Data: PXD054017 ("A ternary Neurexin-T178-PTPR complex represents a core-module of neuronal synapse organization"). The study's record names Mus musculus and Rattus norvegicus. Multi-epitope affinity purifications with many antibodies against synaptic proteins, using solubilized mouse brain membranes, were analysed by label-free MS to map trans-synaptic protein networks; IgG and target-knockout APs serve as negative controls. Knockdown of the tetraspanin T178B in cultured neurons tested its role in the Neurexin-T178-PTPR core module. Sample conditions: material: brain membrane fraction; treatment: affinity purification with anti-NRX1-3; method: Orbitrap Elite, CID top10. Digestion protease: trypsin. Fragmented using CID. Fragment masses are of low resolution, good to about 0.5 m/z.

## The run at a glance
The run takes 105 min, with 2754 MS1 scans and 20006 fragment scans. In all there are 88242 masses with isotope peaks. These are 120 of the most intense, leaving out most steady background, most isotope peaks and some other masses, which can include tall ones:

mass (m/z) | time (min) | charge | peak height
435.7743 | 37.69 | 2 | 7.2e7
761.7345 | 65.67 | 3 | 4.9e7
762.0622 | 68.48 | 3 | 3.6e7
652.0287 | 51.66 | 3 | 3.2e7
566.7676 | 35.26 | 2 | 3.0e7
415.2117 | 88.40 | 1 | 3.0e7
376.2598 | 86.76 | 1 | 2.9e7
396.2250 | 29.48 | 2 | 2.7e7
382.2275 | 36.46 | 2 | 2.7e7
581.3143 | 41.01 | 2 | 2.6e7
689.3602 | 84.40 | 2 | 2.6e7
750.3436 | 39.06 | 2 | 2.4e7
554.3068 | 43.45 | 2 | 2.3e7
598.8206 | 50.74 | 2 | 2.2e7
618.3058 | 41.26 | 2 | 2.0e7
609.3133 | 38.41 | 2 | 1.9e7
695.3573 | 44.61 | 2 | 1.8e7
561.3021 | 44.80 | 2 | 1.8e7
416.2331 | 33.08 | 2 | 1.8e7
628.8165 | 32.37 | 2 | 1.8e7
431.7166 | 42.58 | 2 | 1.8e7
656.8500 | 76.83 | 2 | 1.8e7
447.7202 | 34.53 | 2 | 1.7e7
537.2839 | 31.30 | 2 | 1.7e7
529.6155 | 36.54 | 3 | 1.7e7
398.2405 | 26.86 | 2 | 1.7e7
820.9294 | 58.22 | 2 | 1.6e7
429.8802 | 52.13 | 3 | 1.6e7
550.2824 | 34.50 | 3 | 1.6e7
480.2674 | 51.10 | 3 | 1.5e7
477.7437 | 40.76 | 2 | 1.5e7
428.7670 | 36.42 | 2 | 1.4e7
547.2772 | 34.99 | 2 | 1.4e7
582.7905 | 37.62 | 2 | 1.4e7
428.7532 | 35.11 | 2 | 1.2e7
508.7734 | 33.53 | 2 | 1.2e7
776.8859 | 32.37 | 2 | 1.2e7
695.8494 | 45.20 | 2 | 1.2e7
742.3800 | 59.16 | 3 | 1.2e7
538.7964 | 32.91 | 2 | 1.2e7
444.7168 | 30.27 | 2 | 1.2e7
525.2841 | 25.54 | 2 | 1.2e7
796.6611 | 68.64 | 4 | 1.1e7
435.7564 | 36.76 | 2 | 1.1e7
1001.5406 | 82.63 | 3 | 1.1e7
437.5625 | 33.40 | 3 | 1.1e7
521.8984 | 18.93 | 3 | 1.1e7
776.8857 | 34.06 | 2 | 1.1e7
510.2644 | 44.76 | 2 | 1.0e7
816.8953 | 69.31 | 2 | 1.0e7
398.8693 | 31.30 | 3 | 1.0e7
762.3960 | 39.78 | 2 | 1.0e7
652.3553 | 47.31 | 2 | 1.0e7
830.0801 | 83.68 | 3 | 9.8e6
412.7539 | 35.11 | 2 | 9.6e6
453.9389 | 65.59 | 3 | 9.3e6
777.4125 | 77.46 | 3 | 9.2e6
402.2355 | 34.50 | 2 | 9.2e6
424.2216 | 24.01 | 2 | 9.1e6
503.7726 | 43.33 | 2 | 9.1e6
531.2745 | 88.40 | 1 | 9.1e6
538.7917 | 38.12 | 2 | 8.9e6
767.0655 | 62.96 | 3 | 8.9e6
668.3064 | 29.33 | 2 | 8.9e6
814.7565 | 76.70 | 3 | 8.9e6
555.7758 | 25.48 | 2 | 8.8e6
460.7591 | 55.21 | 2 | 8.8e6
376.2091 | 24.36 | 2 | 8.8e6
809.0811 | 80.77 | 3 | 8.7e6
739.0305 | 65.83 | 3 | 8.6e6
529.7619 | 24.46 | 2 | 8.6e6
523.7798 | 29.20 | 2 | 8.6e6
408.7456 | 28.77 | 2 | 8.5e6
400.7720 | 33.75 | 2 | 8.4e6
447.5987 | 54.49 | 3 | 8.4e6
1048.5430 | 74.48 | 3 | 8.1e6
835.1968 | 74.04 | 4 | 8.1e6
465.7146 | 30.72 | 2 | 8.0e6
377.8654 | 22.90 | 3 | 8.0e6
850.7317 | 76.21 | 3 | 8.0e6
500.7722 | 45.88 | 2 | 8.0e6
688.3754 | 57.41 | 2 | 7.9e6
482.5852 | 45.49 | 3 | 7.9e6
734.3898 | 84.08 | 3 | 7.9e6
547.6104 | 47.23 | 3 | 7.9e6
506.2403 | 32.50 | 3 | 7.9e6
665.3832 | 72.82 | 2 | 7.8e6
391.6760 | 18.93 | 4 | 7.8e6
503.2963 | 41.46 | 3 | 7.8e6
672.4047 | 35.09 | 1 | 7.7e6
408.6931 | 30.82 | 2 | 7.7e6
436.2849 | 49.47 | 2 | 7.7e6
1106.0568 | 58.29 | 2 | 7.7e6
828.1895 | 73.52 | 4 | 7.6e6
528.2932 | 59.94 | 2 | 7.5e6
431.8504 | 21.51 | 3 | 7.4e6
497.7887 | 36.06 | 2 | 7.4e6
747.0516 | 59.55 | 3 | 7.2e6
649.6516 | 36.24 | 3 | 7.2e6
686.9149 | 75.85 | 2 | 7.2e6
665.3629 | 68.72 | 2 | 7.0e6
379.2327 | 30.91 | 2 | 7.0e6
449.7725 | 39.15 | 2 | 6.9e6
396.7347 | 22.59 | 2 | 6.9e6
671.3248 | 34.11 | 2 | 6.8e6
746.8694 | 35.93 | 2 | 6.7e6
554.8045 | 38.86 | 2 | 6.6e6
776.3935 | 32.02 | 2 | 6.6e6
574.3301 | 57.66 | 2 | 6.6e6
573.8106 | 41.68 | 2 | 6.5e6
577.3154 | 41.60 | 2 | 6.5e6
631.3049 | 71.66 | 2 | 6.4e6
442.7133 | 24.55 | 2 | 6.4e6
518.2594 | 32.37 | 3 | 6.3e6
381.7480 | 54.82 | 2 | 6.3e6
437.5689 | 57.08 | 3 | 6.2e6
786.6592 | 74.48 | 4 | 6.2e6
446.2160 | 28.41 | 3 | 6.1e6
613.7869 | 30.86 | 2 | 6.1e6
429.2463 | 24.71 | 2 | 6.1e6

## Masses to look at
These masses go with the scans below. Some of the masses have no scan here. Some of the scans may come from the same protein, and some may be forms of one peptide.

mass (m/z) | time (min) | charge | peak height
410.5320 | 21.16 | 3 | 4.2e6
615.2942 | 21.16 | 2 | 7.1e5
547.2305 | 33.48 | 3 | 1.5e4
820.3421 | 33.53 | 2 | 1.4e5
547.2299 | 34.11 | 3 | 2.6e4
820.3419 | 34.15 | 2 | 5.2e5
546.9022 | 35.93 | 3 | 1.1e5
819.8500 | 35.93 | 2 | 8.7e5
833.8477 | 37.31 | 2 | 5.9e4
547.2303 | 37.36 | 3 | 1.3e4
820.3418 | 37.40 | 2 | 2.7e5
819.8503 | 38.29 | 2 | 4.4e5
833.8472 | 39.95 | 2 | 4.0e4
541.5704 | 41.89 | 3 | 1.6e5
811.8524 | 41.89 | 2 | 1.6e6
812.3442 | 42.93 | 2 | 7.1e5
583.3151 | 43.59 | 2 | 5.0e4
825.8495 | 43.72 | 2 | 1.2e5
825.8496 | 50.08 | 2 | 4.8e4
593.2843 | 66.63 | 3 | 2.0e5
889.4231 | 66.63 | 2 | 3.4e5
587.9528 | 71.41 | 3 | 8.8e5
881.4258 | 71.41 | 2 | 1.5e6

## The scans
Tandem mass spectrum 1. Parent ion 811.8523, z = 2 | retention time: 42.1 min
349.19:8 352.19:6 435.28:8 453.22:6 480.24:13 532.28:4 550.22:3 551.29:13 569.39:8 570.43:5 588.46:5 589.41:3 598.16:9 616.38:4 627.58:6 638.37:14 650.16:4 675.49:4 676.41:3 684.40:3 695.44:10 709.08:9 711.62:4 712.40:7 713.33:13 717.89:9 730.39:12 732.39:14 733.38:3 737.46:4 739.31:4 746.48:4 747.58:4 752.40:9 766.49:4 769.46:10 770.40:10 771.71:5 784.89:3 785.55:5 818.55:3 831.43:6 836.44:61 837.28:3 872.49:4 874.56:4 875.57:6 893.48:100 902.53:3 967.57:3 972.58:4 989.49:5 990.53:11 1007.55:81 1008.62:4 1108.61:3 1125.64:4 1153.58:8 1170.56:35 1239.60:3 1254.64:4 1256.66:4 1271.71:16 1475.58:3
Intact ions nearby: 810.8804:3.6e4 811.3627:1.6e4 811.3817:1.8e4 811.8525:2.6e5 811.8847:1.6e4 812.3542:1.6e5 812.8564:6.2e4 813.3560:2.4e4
Peak assignments:
  349.19 y3 +SSR
  480.24 y4 +M
  551.29 y5 +A
  638.37 y6 +S
  739.31 y7 +T
  836.44 y8 +P
  893.48 y9 +G
  1007.55 y10 +N
  1170.56 y11 +Y
  1271.71 y12 +T
  717.89 y13++ +Y
  746.48 y14++ +G
  352.19 b3 +MGY
  453.22 b4 +T
  616.38 b5 +Y
  730.39 b6 +N
  989.49 y10-H2O
  990.53 y10-NH3
  1153.58 y11-NH3
  1254.64 y12-NH3
  709.08 y13-H2O++
  435.28 b4-H2O
  598.16 b5-H2O
  712.40 b6-H2O
  713.33 b6-NH3
  769.46 b7-H2O
  770.40 b7-NH3
  967.57 b9-H2O
  1125.64 b11-H2O
  1256.66 b12-H2O
  837.28 y8 isotope
  1008.62 y10 isotope
Likeliest peptide: MGYTYNGPTSAMSSR (confidence 99%)

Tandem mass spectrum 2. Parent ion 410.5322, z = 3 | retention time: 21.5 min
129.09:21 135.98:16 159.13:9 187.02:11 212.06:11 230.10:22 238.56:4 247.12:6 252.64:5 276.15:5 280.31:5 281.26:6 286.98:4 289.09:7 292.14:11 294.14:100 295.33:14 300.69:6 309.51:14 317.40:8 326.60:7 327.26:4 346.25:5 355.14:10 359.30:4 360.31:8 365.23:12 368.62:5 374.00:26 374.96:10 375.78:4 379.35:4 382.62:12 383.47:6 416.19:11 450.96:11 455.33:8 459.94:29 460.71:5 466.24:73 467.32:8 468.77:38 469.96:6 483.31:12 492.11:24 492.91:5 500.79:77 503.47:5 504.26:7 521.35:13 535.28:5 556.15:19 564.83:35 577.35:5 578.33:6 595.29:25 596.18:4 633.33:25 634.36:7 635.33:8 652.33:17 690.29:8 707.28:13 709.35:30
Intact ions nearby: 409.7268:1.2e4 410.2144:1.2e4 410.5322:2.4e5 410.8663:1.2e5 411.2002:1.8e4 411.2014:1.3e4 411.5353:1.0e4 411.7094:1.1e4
Peak assignments:
  294.14 y2 +FK
  466.24 y4 +GD
  595.29 y5 +E
  652.33 y6 +G
  709.35 y7 +G
  355.14 y7++
  500.79 y9++ +YQ
  564.83 y10++ +K
  230.10 b2 +TK
  521.35 b4 +YQ
  578.33 b5 +G
  635.33 b6 +G
  382.62 b7++ +E
  468.77 b9++ +GD
  129.09 y1-H2O
  276.15 y2-H2O
  212.06 b2-H2O
  504.26 b4-NH3
  459.94 b9-H2O++
  365.23 a3
  135.98 imm. Y
  467.32 y4 isotope
  596.18 y5 isotope
Likeliest peptide: TKYQGGEGDFK (confidence 99%)

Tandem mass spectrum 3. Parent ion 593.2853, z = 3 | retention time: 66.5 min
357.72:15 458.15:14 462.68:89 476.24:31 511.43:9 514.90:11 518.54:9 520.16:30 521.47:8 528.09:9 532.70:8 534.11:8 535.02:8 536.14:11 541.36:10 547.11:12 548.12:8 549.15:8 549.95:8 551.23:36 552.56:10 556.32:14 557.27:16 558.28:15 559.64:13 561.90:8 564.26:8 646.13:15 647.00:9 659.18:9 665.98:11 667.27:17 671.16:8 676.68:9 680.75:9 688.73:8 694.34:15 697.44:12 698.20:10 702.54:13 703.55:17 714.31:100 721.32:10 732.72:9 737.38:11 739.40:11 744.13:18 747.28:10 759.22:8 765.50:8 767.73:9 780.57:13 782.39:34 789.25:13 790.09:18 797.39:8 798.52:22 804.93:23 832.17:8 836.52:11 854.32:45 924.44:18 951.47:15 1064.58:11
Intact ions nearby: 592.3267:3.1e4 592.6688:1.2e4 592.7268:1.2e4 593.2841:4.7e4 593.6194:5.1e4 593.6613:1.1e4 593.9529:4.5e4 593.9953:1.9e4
Peak assignments:
  551.23 y4
  714.31 y5 +Y
  924.44 y7 +PL
  462.68 y7++
  520.16 y8++ +D
  667.27 y10++ +FF
  782.39 y12++ +TE
  739.40 b6
  854.32 b7 +D
  951.47 b8 +P
  476.24 b8++
  1064.58 b9 +L
  532.70 b9++
  721.32 b6-H2O
  564.26 a5
Likeliest peptide: ITTEFFDPLYM(+15.99)EQK (confidence 99%)

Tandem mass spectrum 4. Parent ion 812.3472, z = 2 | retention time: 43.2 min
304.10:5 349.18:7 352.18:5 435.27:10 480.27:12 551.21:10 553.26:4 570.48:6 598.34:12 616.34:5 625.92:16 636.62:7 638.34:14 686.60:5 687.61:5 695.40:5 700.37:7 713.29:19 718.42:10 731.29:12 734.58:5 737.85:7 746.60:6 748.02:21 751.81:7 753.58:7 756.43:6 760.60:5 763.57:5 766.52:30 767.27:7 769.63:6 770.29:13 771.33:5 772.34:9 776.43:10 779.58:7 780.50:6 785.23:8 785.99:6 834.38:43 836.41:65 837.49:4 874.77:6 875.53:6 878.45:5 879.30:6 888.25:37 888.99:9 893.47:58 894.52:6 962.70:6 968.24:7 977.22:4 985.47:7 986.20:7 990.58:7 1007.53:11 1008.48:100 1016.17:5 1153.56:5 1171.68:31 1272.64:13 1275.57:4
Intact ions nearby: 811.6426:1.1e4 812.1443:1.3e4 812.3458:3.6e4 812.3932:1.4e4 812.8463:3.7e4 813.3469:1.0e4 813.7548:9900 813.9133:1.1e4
Relative to scan 1, the neutral mass is about 0.99 Da heavier. Recurring here: that scan's b3, b5, y3, y4, y5, y6, y8 and y9.
Peak assignments:
  349.18 y3 +SSR
  480.27 y4 +M
  551.21 y5 +A
  638.34 y6 +S
  836.41 y8 +PT
  893.47 y9 +G
  1008.48 y10 +N(+0.98)
  1171.68 y11 +Y
  1272.64 y12 +T
  718.42 y13++ +Y
  352.18 b3 +MGY
  616.34 b5 +TY
  731.29 b6 +N(+0.98)
  1275.57 b12
  875.53 y9-H2O
  1153.56 y11-H2O
  435.27 b4-H2O
  598.34 b5-H2O
  713.29 b6-H2O
  770.29 b7-H2O
  837.49 y8 isotope
  894.52 y9 isotope
Likeliest peptide: MGYTYN(+0.98)GPTSAMSSR (confidence 99%)

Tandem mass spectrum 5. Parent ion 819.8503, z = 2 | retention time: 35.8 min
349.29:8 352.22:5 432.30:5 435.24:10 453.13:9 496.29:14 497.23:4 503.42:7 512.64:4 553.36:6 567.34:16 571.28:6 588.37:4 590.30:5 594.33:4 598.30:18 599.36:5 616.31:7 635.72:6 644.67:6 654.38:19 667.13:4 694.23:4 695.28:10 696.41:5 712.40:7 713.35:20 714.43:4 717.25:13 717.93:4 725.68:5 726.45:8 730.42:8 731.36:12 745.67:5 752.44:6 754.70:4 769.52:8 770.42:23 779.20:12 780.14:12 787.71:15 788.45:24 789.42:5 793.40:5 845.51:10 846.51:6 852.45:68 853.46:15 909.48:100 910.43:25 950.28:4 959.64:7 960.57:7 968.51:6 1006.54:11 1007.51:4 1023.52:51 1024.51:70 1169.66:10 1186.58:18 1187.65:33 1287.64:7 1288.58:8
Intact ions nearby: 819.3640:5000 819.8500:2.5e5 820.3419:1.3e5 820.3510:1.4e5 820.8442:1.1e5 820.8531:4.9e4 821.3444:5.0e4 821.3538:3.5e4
Relative to scan 1, the neutral mass is about 16.00 Da heavier. The peaks in common include that scan's b3, b4, b5, b6 and y3. Moved by the same mass: that scan's y4 to 496.29, y5 to 567.34, y6 to 654.38, y8 to 852.45, y9 to 909.48.
Peak assignments:
  349.29 y3 +SSR
  496.29 y4 +M(+15.99)
  567.34 y5 +A
  654.38 y6 +S
  852.45 y8 +PT
  909.48 y9 +G
  1023.52 y10 +N
  1186.58 y11 +Y
  1287.64 y12 +T
  352.22 b3 +MGY
  453.13 b4 +T
  616.31 b5 +Y
  730.42 b6 +N
  1006.54 y10-NH3
  435.24 b4-H2O
  598.30 b5-H2O
  712.40 b6-H2O
  713.35 b6-NH3
  770.42 b7-NH3
  968.51 b9-NH3
  588.37 a5
  497.23 y4 isotope
  599.36 b5-H2O isotope
  714.43 b6-NH3 isotope
  853.46 y8 isotope
  910.43 y9 isotope
  1007.51 y10-NH3 isotope
Likeliest peptide: MGYTYNGPTSAM(+15.99)SSR (confidence 99%)

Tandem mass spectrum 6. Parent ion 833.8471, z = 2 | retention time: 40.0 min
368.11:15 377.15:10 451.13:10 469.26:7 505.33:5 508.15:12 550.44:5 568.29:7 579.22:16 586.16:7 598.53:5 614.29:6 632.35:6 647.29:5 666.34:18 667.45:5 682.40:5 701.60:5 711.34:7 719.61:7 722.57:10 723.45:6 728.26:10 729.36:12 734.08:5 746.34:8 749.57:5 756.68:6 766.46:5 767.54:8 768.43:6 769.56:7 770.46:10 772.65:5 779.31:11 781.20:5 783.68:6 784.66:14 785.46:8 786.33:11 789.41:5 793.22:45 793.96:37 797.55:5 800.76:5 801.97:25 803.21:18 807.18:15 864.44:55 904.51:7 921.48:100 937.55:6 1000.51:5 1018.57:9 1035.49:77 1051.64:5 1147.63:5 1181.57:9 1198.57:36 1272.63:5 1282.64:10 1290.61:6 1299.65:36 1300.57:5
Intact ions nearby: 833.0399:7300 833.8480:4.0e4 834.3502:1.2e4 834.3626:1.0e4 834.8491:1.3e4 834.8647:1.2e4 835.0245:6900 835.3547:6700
Peak assignments:
  377.15 y3 +SS(+27.99)R
  508.15 y4 +M
  579.22 y5 +A
  666.34 y6 +S
  767.54 y7 +T
  864.44 y8 +P
  921.48 y9 +G
  1035.49 y10 +N
  1198.57 y11 +Y
  1299.65 y12 +T
  368.11 b3 +M(+15.99)GY
  469.26 b4 +T
  632.35 b5 +Y
  746.34 b6 +N
  1290.61 b12
  904.51 y9-NH3
  1018.57 y10-NH3
  1181.57 y11-NH3
  1282.64 y12-NH3
  451.13 b4-H2O
  614.29 b5-H2O
  728.26 b6-H2O
  729.36 b6-NH3
  786.33 b7-NH3
  1272.63 b12-H2O
  667.45 y6 isotope
  1300.57 y12 isotope
Likeliest peptide: M(+15.99)GYTYNGPTSAMSS(+27.99)R (confidence 45%) / M(+15.99)GYTYNGPTSAMS(+27.99)SR (confidence 45%)
The doubt is over which residue is modified.

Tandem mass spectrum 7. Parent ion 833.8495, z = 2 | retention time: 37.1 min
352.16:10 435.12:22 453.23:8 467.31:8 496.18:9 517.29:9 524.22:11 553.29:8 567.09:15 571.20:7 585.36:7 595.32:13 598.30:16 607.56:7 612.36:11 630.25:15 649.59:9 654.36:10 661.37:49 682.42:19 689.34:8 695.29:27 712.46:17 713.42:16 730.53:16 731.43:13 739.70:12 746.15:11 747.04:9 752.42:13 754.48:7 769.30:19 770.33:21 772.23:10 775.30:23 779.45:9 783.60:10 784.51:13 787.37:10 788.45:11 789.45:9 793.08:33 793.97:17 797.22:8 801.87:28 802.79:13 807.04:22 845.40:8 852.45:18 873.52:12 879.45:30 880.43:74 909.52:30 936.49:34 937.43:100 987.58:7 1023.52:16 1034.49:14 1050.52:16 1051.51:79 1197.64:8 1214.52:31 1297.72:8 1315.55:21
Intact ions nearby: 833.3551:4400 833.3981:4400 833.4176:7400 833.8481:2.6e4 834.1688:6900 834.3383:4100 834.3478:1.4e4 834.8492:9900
Peak assignments:
  524.22 y4
  595.32 y5 +A
  682.42 y6 +S
  880.43 y8 +PT
  937.43 y9 +G
  1051.51 y10 +N
  1214.52 y11 +Y
  1315.55 y12 +T
  352.16 b3 +MGY
  453.23 b4 +T
  787.37 b7 +YNG
  1034.49 y10-NH3
  435.12 b4-H2O
  598.30 b5-H2O
  769.30 b7-H2O
  770.33 b7-NH3
Likeliest peptide: MGYTYNGPTSAM(+15.99)SS(+27.99)R (confidence 40%) / MGYTYNGPTSAM(+15.99)S(+27.99)SR (confidence 25%) / MGYTYNGPTS(+27.99)AM(+15.99)SSR (confidence 15%) / MGYTYNGPT(+27.99)SAM(+15.99)SSR (confidence 10%)
The doubt is over which residue is modified.

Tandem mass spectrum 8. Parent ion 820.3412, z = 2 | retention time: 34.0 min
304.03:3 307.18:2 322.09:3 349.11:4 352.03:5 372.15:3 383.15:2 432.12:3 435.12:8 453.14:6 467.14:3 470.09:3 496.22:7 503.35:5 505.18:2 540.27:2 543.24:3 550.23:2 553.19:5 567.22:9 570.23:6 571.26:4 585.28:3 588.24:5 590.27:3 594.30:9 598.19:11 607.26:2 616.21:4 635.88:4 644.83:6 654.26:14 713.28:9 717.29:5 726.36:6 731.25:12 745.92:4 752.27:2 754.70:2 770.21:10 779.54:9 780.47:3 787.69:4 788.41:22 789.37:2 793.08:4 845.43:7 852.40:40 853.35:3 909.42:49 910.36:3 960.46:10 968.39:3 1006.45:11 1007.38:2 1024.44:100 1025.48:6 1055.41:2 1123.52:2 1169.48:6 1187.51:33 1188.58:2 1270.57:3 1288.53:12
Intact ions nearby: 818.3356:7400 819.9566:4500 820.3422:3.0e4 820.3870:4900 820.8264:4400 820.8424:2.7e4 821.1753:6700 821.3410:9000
Relative to scan 5, the neutral mass is about 0.98 Da heavier. The peaks in common include that scan's b4, b5, y3, y4, y5, y6, y8 and y9.
Peak assignments:
  349.11 y3 +SSR
  496.22 y4 +M(+15.99)
  567.22 y5 +A
  654.26 y6 +S
  852.40 y8 +PT
  909.42 y9 +G
  1024.44 y10 +N(+0.98)
  1187.51 y11 +Y
  594.30 y11++
  1288.53 y12 +T
  644.83 y12++
  726.36 y13++ +Y
  352.03 b3 +MGY
  453.14 b4 +T
  616.21 b5 +Y
  731.25 b6 +N(+0.98)
  788.41 b7 +G
  550.23 y5-NH3
  1006.45 y10-H2O
  1169.48 y11-H2O
  1270.57 y12-H2O
  435.12 b4-H2O
  598.19 b5-H2O
  713.28 b6-H2O
  770.21 b7-H2O
  968.39 b9-H2O
  1055.41 b10-H2O
  588.24 a5
  789.37 b7 isotope
  853.35 y8 isotope
  910.36 y9 isotope
  1025.48 y10 isotope
  1188.58 y11 isotope
Likeliest peptide: MGYTYN(+0.98)GPTSAM(+15.99)SSR (confidence 99%)

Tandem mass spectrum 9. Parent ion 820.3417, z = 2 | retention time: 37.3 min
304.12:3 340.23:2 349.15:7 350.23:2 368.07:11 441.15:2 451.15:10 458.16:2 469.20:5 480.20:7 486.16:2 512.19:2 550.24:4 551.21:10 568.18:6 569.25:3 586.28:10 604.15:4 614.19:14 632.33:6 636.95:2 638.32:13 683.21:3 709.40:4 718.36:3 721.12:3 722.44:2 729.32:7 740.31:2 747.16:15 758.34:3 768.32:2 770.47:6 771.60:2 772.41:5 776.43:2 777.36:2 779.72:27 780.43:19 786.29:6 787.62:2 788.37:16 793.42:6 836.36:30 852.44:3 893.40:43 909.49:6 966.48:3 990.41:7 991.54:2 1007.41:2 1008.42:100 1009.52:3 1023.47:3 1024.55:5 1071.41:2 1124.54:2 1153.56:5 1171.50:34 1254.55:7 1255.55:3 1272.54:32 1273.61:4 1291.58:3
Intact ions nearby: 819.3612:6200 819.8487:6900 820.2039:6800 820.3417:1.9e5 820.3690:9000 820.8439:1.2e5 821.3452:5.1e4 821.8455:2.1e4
Against scan 4, this peptide measures about 15.99 Da heavier. Shared peaks include that scan's y5, y6, y8, y9, y10, y11, y12 and y13++. Shifted by that mass: scan 4's b3 to 368.07, b5 to 632.33, b6 to 747.16, b12 to 1291.58.
Peak assignments:
  349.15 y3 +SSR
  480.20 y4 +M
  551.21 y5 +A
  638.32 y6 +S
  836.36 y8 +PT
  893.40 y9 +G
  1008.42 y10 +N(+0.98)
  1171.50 y11 +Y
  586.28 y11++
  1272.54 y12 +T
  636.95 y12++
  718.36 y13++ +Y
  368.07 b3 +M(+15.99)GY
  469.20 b4 +T
  632.33 b5 +Y
  747.16 b6 +N(+0.98)
  1291.58 b12
  990.41 y10-H2O
  1153.56 y11-H2O
  1254.55 y12-H2O
  451.15 b4-H2O
  614.19 b5-H2O
  729.32 b6-H2O
  786.29 b7-H2O
  1071.41 b10-H2O
  441.15 a4
  604.15 a5
  991.54 y10-H2O isotope
  1009.52 y10 isotope
Likeliest peptide: M(+15.99)GYTYN(+0.98)GPTSAMSSR (confidence 99%)

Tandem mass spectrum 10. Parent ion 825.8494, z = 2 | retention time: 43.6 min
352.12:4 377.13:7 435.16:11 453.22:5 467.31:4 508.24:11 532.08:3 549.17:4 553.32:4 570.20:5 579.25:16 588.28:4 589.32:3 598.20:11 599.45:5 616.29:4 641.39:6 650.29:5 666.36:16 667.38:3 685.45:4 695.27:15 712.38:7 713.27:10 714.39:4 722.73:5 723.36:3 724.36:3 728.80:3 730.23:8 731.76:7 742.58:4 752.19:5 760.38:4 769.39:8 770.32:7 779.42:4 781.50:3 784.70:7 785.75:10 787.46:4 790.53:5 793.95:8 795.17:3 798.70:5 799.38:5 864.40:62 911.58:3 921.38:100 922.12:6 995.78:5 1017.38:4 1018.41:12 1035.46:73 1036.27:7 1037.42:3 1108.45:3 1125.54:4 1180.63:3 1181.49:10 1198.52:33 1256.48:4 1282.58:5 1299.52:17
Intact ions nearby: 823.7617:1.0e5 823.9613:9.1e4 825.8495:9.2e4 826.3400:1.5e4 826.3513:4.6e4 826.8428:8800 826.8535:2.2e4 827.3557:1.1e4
Against scan 1, the neutral mass is about 27.99 Da heavier. The peaks in common include that scan's b3, b4, b5 and b6. Shifted by that mass: scan 1's y3 to 377.13, y4 to 508.24, y5 to 579.25, y6 to 666.36, y8 to 864.40.
Peak assignments:
  377.13 y3 +S(+27.99)SR
  508.24 y4 +M
  579.25 y5 +A
  666.36 y6 +S
  864.40 y8 +PT
  921.38 y9 +G
  1035.46 y10 +N
  1198.52 y11 +Y
  1299.52 y12 +T
  650.29 y12++
  760.38 y14++ +GY
  352.12 b3 +MGY
  453.22 b4 +T
  616.29 b5 +Y
  730.23 b6 +N
  1017.38 y10-H2O
  1018.41 y10-NH3
  1181.49 y11-NH3
  1282.58 y12-NH3
  435.16 b4-H2O
  598.20 b5-H2O
  712.38 b6-H2O
  713.27 b6-NH3
  769.39 b7-H2O
  1125.54 b11-H2O
  1256.48 b12-H2O
  588.28 a5
  667.38 y6 isotope
  714.39 b6-NH3 isotope
  1036.27 y10 isotope
Likeliest peptide: MGYTYNGPTSAMS(+27.99)SR (confidence 55%) / MGYTYNGPTSAMSS(+27.99)R (confidence 35%)
The doubt is over which residue is modified.

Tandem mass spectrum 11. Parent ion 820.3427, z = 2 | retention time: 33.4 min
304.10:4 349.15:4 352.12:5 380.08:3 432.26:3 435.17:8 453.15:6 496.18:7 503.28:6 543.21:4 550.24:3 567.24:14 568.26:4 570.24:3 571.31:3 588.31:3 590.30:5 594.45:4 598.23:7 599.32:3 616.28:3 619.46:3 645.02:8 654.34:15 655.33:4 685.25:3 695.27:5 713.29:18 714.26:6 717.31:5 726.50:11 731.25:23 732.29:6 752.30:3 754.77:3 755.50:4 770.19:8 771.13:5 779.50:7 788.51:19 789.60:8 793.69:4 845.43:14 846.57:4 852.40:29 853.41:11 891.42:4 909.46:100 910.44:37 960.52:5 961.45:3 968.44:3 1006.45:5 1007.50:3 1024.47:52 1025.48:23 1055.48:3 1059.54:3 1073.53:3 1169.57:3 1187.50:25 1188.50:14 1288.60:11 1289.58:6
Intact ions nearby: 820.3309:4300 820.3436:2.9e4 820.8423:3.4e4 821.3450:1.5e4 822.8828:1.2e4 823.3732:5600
Same precursor as scan 8. The peaks in common include scan 8's y5, y6, y8, y9, y10, y11, y12 and y13++.
Peak assignments:
  349.15 y3 +SSR
  496.18 y4 +M(+15.99)
  567.24 y5 +A
  654.34 y6 +S
  852.40 y8 +PT
  909.46 y9 +G
  1024.47 y10 +N(+0.98)
  1187.50 y11 +Y
  1288.60 y12 +T
  726.50 y13++ +Y
  352.12 b3 +MGY
  453.15 b4 +T
  616.28 b5 +Y
  731.25 b6 +N(+0.98)
  1073.53 b10
  550.24 y5-NH3
  891.42 y9-H2O
  1006.45 y10-H2O
  1169.57 y11-H2O
  435.17 b4-H2O
  598.23 b5-H2O
  713.29 b6-H2O
  770.19 b7-H2O
  968.44 b9-H2O
  1055.48 b10-H2O
  588.31 a5
  568.26 y5 isotope
  599.32 b5-H2O isotope
  655.33 y6 isotope
  732.29 b6 isotope
  771.13 b7-H2O isotope
  853.41 y8 isotope
  910.44 y9 isotope
  1025.48 y10 isotope
  1188.50 y11 isotope
  1289.58 y12 isotope
Likeliest peptide: MGYTYN(+0.98)GPTSAM(+15.99)SSR (confidence 99%)

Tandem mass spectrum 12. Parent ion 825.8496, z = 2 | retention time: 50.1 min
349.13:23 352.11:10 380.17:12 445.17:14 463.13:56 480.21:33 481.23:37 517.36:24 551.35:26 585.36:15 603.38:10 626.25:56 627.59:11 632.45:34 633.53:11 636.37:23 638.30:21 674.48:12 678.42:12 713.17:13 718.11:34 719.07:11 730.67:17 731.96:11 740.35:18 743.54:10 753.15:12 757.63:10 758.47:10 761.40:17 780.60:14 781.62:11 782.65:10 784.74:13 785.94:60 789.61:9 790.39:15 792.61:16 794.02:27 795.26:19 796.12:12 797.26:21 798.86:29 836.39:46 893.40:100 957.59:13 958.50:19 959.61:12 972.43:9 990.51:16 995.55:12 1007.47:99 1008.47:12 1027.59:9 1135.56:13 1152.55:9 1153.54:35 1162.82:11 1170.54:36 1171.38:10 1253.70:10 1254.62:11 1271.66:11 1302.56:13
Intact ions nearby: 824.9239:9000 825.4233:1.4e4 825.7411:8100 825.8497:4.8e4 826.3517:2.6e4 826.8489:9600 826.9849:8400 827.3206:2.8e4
Against scan 1, this peptide measures about 27.99 Da heavier. The peaks in common include that scan's y5, y6, y8, y9, y10, y11, y12 and y13++. Moved by the same mass: that scan's b3 to 380.17, b4 to 481.23.
Peak assignments:
  349.13 y3 +SSR
  480.21 y4 +M
  551.35 y5 +A
  638.30 y6 +S
  836.39 y8 +PT
  893.40 y9 +G
  1007.47 y10 +N
  1170.54 y11 +Y
  1271.66 y12 +T
  636.37 y12++
  718.11 y13++ +Y
  380.17 b3 +(+27.99)-MGY
  481.23 b4 +T
  1302.56 b12
  1152.55 y11-H2O
  463.13 b4-H2O
  626.25 b5-H2O
  740.35 b6-H2O
  797.26 b7-H2O
  352.11 a3
  1153.54 y11-NH3 or b11-H2O
  1008.47 y10 isotope
Likeliest peptide: (+27.99)-MGYTYNGPTSAMSSR (confidence 85%)

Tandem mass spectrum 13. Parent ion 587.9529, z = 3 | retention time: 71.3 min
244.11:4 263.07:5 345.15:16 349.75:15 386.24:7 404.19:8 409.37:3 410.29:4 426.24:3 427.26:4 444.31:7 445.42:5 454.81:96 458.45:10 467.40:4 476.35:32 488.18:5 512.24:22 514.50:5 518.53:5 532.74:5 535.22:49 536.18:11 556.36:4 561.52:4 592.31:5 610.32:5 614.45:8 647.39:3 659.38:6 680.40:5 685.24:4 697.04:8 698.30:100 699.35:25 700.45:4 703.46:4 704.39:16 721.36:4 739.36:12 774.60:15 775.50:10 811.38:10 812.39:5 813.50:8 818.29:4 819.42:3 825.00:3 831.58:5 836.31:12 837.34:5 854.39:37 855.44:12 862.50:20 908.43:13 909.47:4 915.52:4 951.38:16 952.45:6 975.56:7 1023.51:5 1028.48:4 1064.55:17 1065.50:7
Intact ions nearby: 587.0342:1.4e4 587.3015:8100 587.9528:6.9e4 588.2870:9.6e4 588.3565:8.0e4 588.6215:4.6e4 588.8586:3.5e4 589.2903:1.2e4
Compared with scan 3, the neutral mass is about 16.00 Da lighter. The peaks in common include that scan's b6, b7, b8, b8++, b9 and b9++. Shifted by that mass, divided by the ion's charge: scan 3's y4 to 535.22, y5 to 698.30, y7 to 908.43, y7++ to 454.81, y8++ to 512.24.
Peak assignments:
  404.19 y3 +EQK
  535.22 y4 +M
  698.30 y5 +Y
  349.75 y5++
  811.38 y6 +L
  908.43 y7 +P
  454.81 y7++
  1023.51 y8 +D
  512.24 y8++
  659.38 y10++ +FF
  774.60 y12++ +TE
  825.00 y13++ +T
  592.31 b5
  739.36 b6 +F
  854.39 b7 +D
  951.38 b8 +P
  476.35 b8++
  1064.55 b9 +L
  532.74 b9++
  614.45 b10++ +Y
  386.24 y3-H2O
  427.26 b4-H2O
  721.36 b6-H2O
  836.31 b7-H2O
  536.18 y4 isotope
  699.35 y5 isotope
  812.39 y6 isotope
  837.34 b7-H2O isotope
  855.44 b7 isotope
  909.47 y7 isotope
  952.45 b8 isotope
  1065.50 b9 isotope
Likeliest peptide: ITTEFFDPLYMEQK (confidence 99%)

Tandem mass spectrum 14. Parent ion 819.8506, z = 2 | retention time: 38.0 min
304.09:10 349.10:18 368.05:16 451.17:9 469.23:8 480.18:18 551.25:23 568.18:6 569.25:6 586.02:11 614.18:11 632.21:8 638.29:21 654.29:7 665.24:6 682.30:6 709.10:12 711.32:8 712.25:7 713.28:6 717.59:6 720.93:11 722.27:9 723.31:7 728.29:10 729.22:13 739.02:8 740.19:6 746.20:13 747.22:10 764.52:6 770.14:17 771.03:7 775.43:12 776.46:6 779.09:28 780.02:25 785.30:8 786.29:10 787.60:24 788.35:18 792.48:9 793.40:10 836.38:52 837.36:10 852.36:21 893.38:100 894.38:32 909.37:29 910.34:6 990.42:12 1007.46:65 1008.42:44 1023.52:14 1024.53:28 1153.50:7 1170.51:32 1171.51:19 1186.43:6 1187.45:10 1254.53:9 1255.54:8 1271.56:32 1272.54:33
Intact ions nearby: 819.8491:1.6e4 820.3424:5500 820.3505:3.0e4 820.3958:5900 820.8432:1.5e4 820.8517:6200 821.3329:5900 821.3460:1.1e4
Relative to scan 9, this peptide measures about 0.98 Da lighter. Shared peaks include that scan's b5, y3, y4, y5, y6, y8, y9 and y11++.
Peak assignments:
  349.10 y3 +SSR
  480.18 y4 +M
  551.25 y5 +A
  638.29 y6 +S
  836.38 y8 +PT
  893.38 y9 +G
  1007.46 y10 +N
  1170.51 y11 +Y
  586.02 y11++
  1271.56 y12 +T
  368.05 b3 +M(+15.99)GY
  469.23 b4 +T
  632.21 b5 +Y
  746.20 b6 +N
  722.27 y7-NH3
  990.42 y10-NH3
  1153.50 y11-NH3
  1254.53 y12-NH3
  451.17 b4-H2O
  614.18 b5-H2O
  728.29 b6-H2O
  729.22 b6-NH3
  785.30 b7-H2O
  786.29 b7-NH3
  1272.54 b12-H2O
  837.36 y8 isotope
  894.38 y9 isotope
  1008.42 y10 isotope
  1171.51 y11 isotope
  1255.54 y12-NH3 isotope
Likeliest peptide: M(+15.99)GYTYNGPTSAMSSR (confidence 99%)

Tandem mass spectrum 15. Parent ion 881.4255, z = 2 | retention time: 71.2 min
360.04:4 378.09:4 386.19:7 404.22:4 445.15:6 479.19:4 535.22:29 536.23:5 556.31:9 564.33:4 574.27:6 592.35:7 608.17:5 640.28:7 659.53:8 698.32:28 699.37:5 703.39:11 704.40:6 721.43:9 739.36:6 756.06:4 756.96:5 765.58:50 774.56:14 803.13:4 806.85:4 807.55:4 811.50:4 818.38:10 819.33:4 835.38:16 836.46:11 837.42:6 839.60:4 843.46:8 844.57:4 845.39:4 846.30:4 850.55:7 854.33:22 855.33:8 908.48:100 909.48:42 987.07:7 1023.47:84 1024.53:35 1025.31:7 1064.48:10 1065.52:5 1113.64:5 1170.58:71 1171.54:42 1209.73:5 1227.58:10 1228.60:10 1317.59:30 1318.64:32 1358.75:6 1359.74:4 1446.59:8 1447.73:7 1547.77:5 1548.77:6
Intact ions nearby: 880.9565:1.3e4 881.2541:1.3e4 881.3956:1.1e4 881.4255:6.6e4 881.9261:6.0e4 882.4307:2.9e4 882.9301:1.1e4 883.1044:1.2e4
Same neutral mass as scan 13, at another charge and at about the same time. Recurring here: that scan's y3, y4, y5, y6, y7, y8, y10++ and y12++.
Peak assignments:
  404.22 y3 +EQK
  535.22 y4 +M
  698.32 y5 +Y
  811.50 y6 +L
  908.48 y7 +P
  1023.47 y8 +D
  1170.58 y9 +F
  1317.59 y10 +F
  659.53 y10++
  1446.59 y11 +E
  1547.77 y12 +T
  774.56 y12++
  445.15 b4
  592.35 b5 +F
  739.36 b6 +F
  854.33 b7 +D
  1064.48 b9 +PL
  1227.58 b10 +Y
  1358.75 b11 +M
  386.19 y3-H2O
  765.58 y12-H2O++
  574.27 b5-H2O
  721.43 b6-H2O
  564.33 a5
  536.23 y4 isotope
  699.37 y5 isotope
  855.33 b7 isotope
  909.48 y7 isotope
  1024.53 y8 isotope
  1065.52 b9 isotope
  1171.54 y9 isotope
  1359.74 b11 isotope
  1447.73 y11 isotope
  1548.77 y12 isotope
Likeliest peptide: ITTEFFDPLYMEQK (confidence 99%)

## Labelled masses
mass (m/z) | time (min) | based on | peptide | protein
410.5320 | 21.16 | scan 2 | TKYQGGEGDFK | Cldn10
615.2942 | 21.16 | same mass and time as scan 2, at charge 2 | TKYQGGEGDFK | Cldn10
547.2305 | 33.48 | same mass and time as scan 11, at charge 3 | MGYTYN(+0.98)GPTSAM(+15.99)SSR | Cldn10
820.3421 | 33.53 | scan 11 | MGYTYN(+0.98)GPTSAM(+15.99)SSR | Cldn10
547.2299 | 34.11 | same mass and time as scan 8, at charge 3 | MGYTYN(+0.98)GPTSAM(+15.99)SSR | Cldn10
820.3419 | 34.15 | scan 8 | MGYTYN(+0.98)GPTSAM(+15.99)SSR | Cldn10
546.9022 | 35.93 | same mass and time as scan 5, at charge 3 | MGYTYNGPTSAM(+15.99)SSR | Cldn10
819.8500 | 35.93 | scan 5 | MGYTYNGPTSAM(+15.99)SSR | Cldn10
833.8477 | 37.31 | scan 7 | MGYTYNGPTSAM(+15.99)SS(+27.99)R (site uncertain) | Cldn10
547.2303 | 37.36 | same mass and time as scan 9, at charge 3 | M(+15.99)GYTYN(+0.98)GPTSAMSSR | Cldn10
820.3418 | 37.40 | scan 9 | M(+15.99)GYTYN(+0.98)GPTSAMSSR | Cldn10
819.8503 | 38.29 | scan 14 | M(+15.99)GYTYNGPTSAMSSR | Cldn10
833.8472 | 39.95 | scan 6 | M(+15.99)GYTYNGPTSAMSS(+27.99)R (site uncertain) | Cldn10
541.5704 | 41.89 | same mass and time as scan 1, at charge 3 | MGYTYNGPTSAMSSR | Cldn10
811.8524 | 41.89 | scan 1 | MGYTYNGPTSAMSSR | Cldn10
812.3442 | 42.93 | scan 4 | MGYTYN(+0.98)GPTSAMSSR | Cldn10
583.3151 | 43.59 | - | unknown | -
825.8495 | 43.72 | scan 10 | MGYTYNGPTSAMS(+27.99)SR (site uncertain) | Cldn10
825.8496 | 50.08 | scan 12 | (+27.99)-MGYTYNGPTSAMSSR | Cldn10
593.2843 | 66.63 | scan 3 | ITTEFFDPLYM(+15.99)EQK | Cldn10
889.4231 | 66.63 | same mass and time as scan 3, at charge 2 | ITTEFFDPLYM(+15.99)EQK | Cldn10
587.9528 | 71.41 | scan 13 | ITTEFFDPLYMEQK | Cldn10
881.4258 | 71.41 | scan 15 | ITTEFFDPLYMEQK | Cldn10

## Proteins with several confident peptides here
- Scans 1, 2, 3, 4, 5, 6, 7, 8, 9, 10, 11, 12, 13, 14 and 15: 3 peptides of Claudin-10 (Cldn10, Q9Z0S6). These scans cover residues 142-155 and 192-217 of its 231 residues.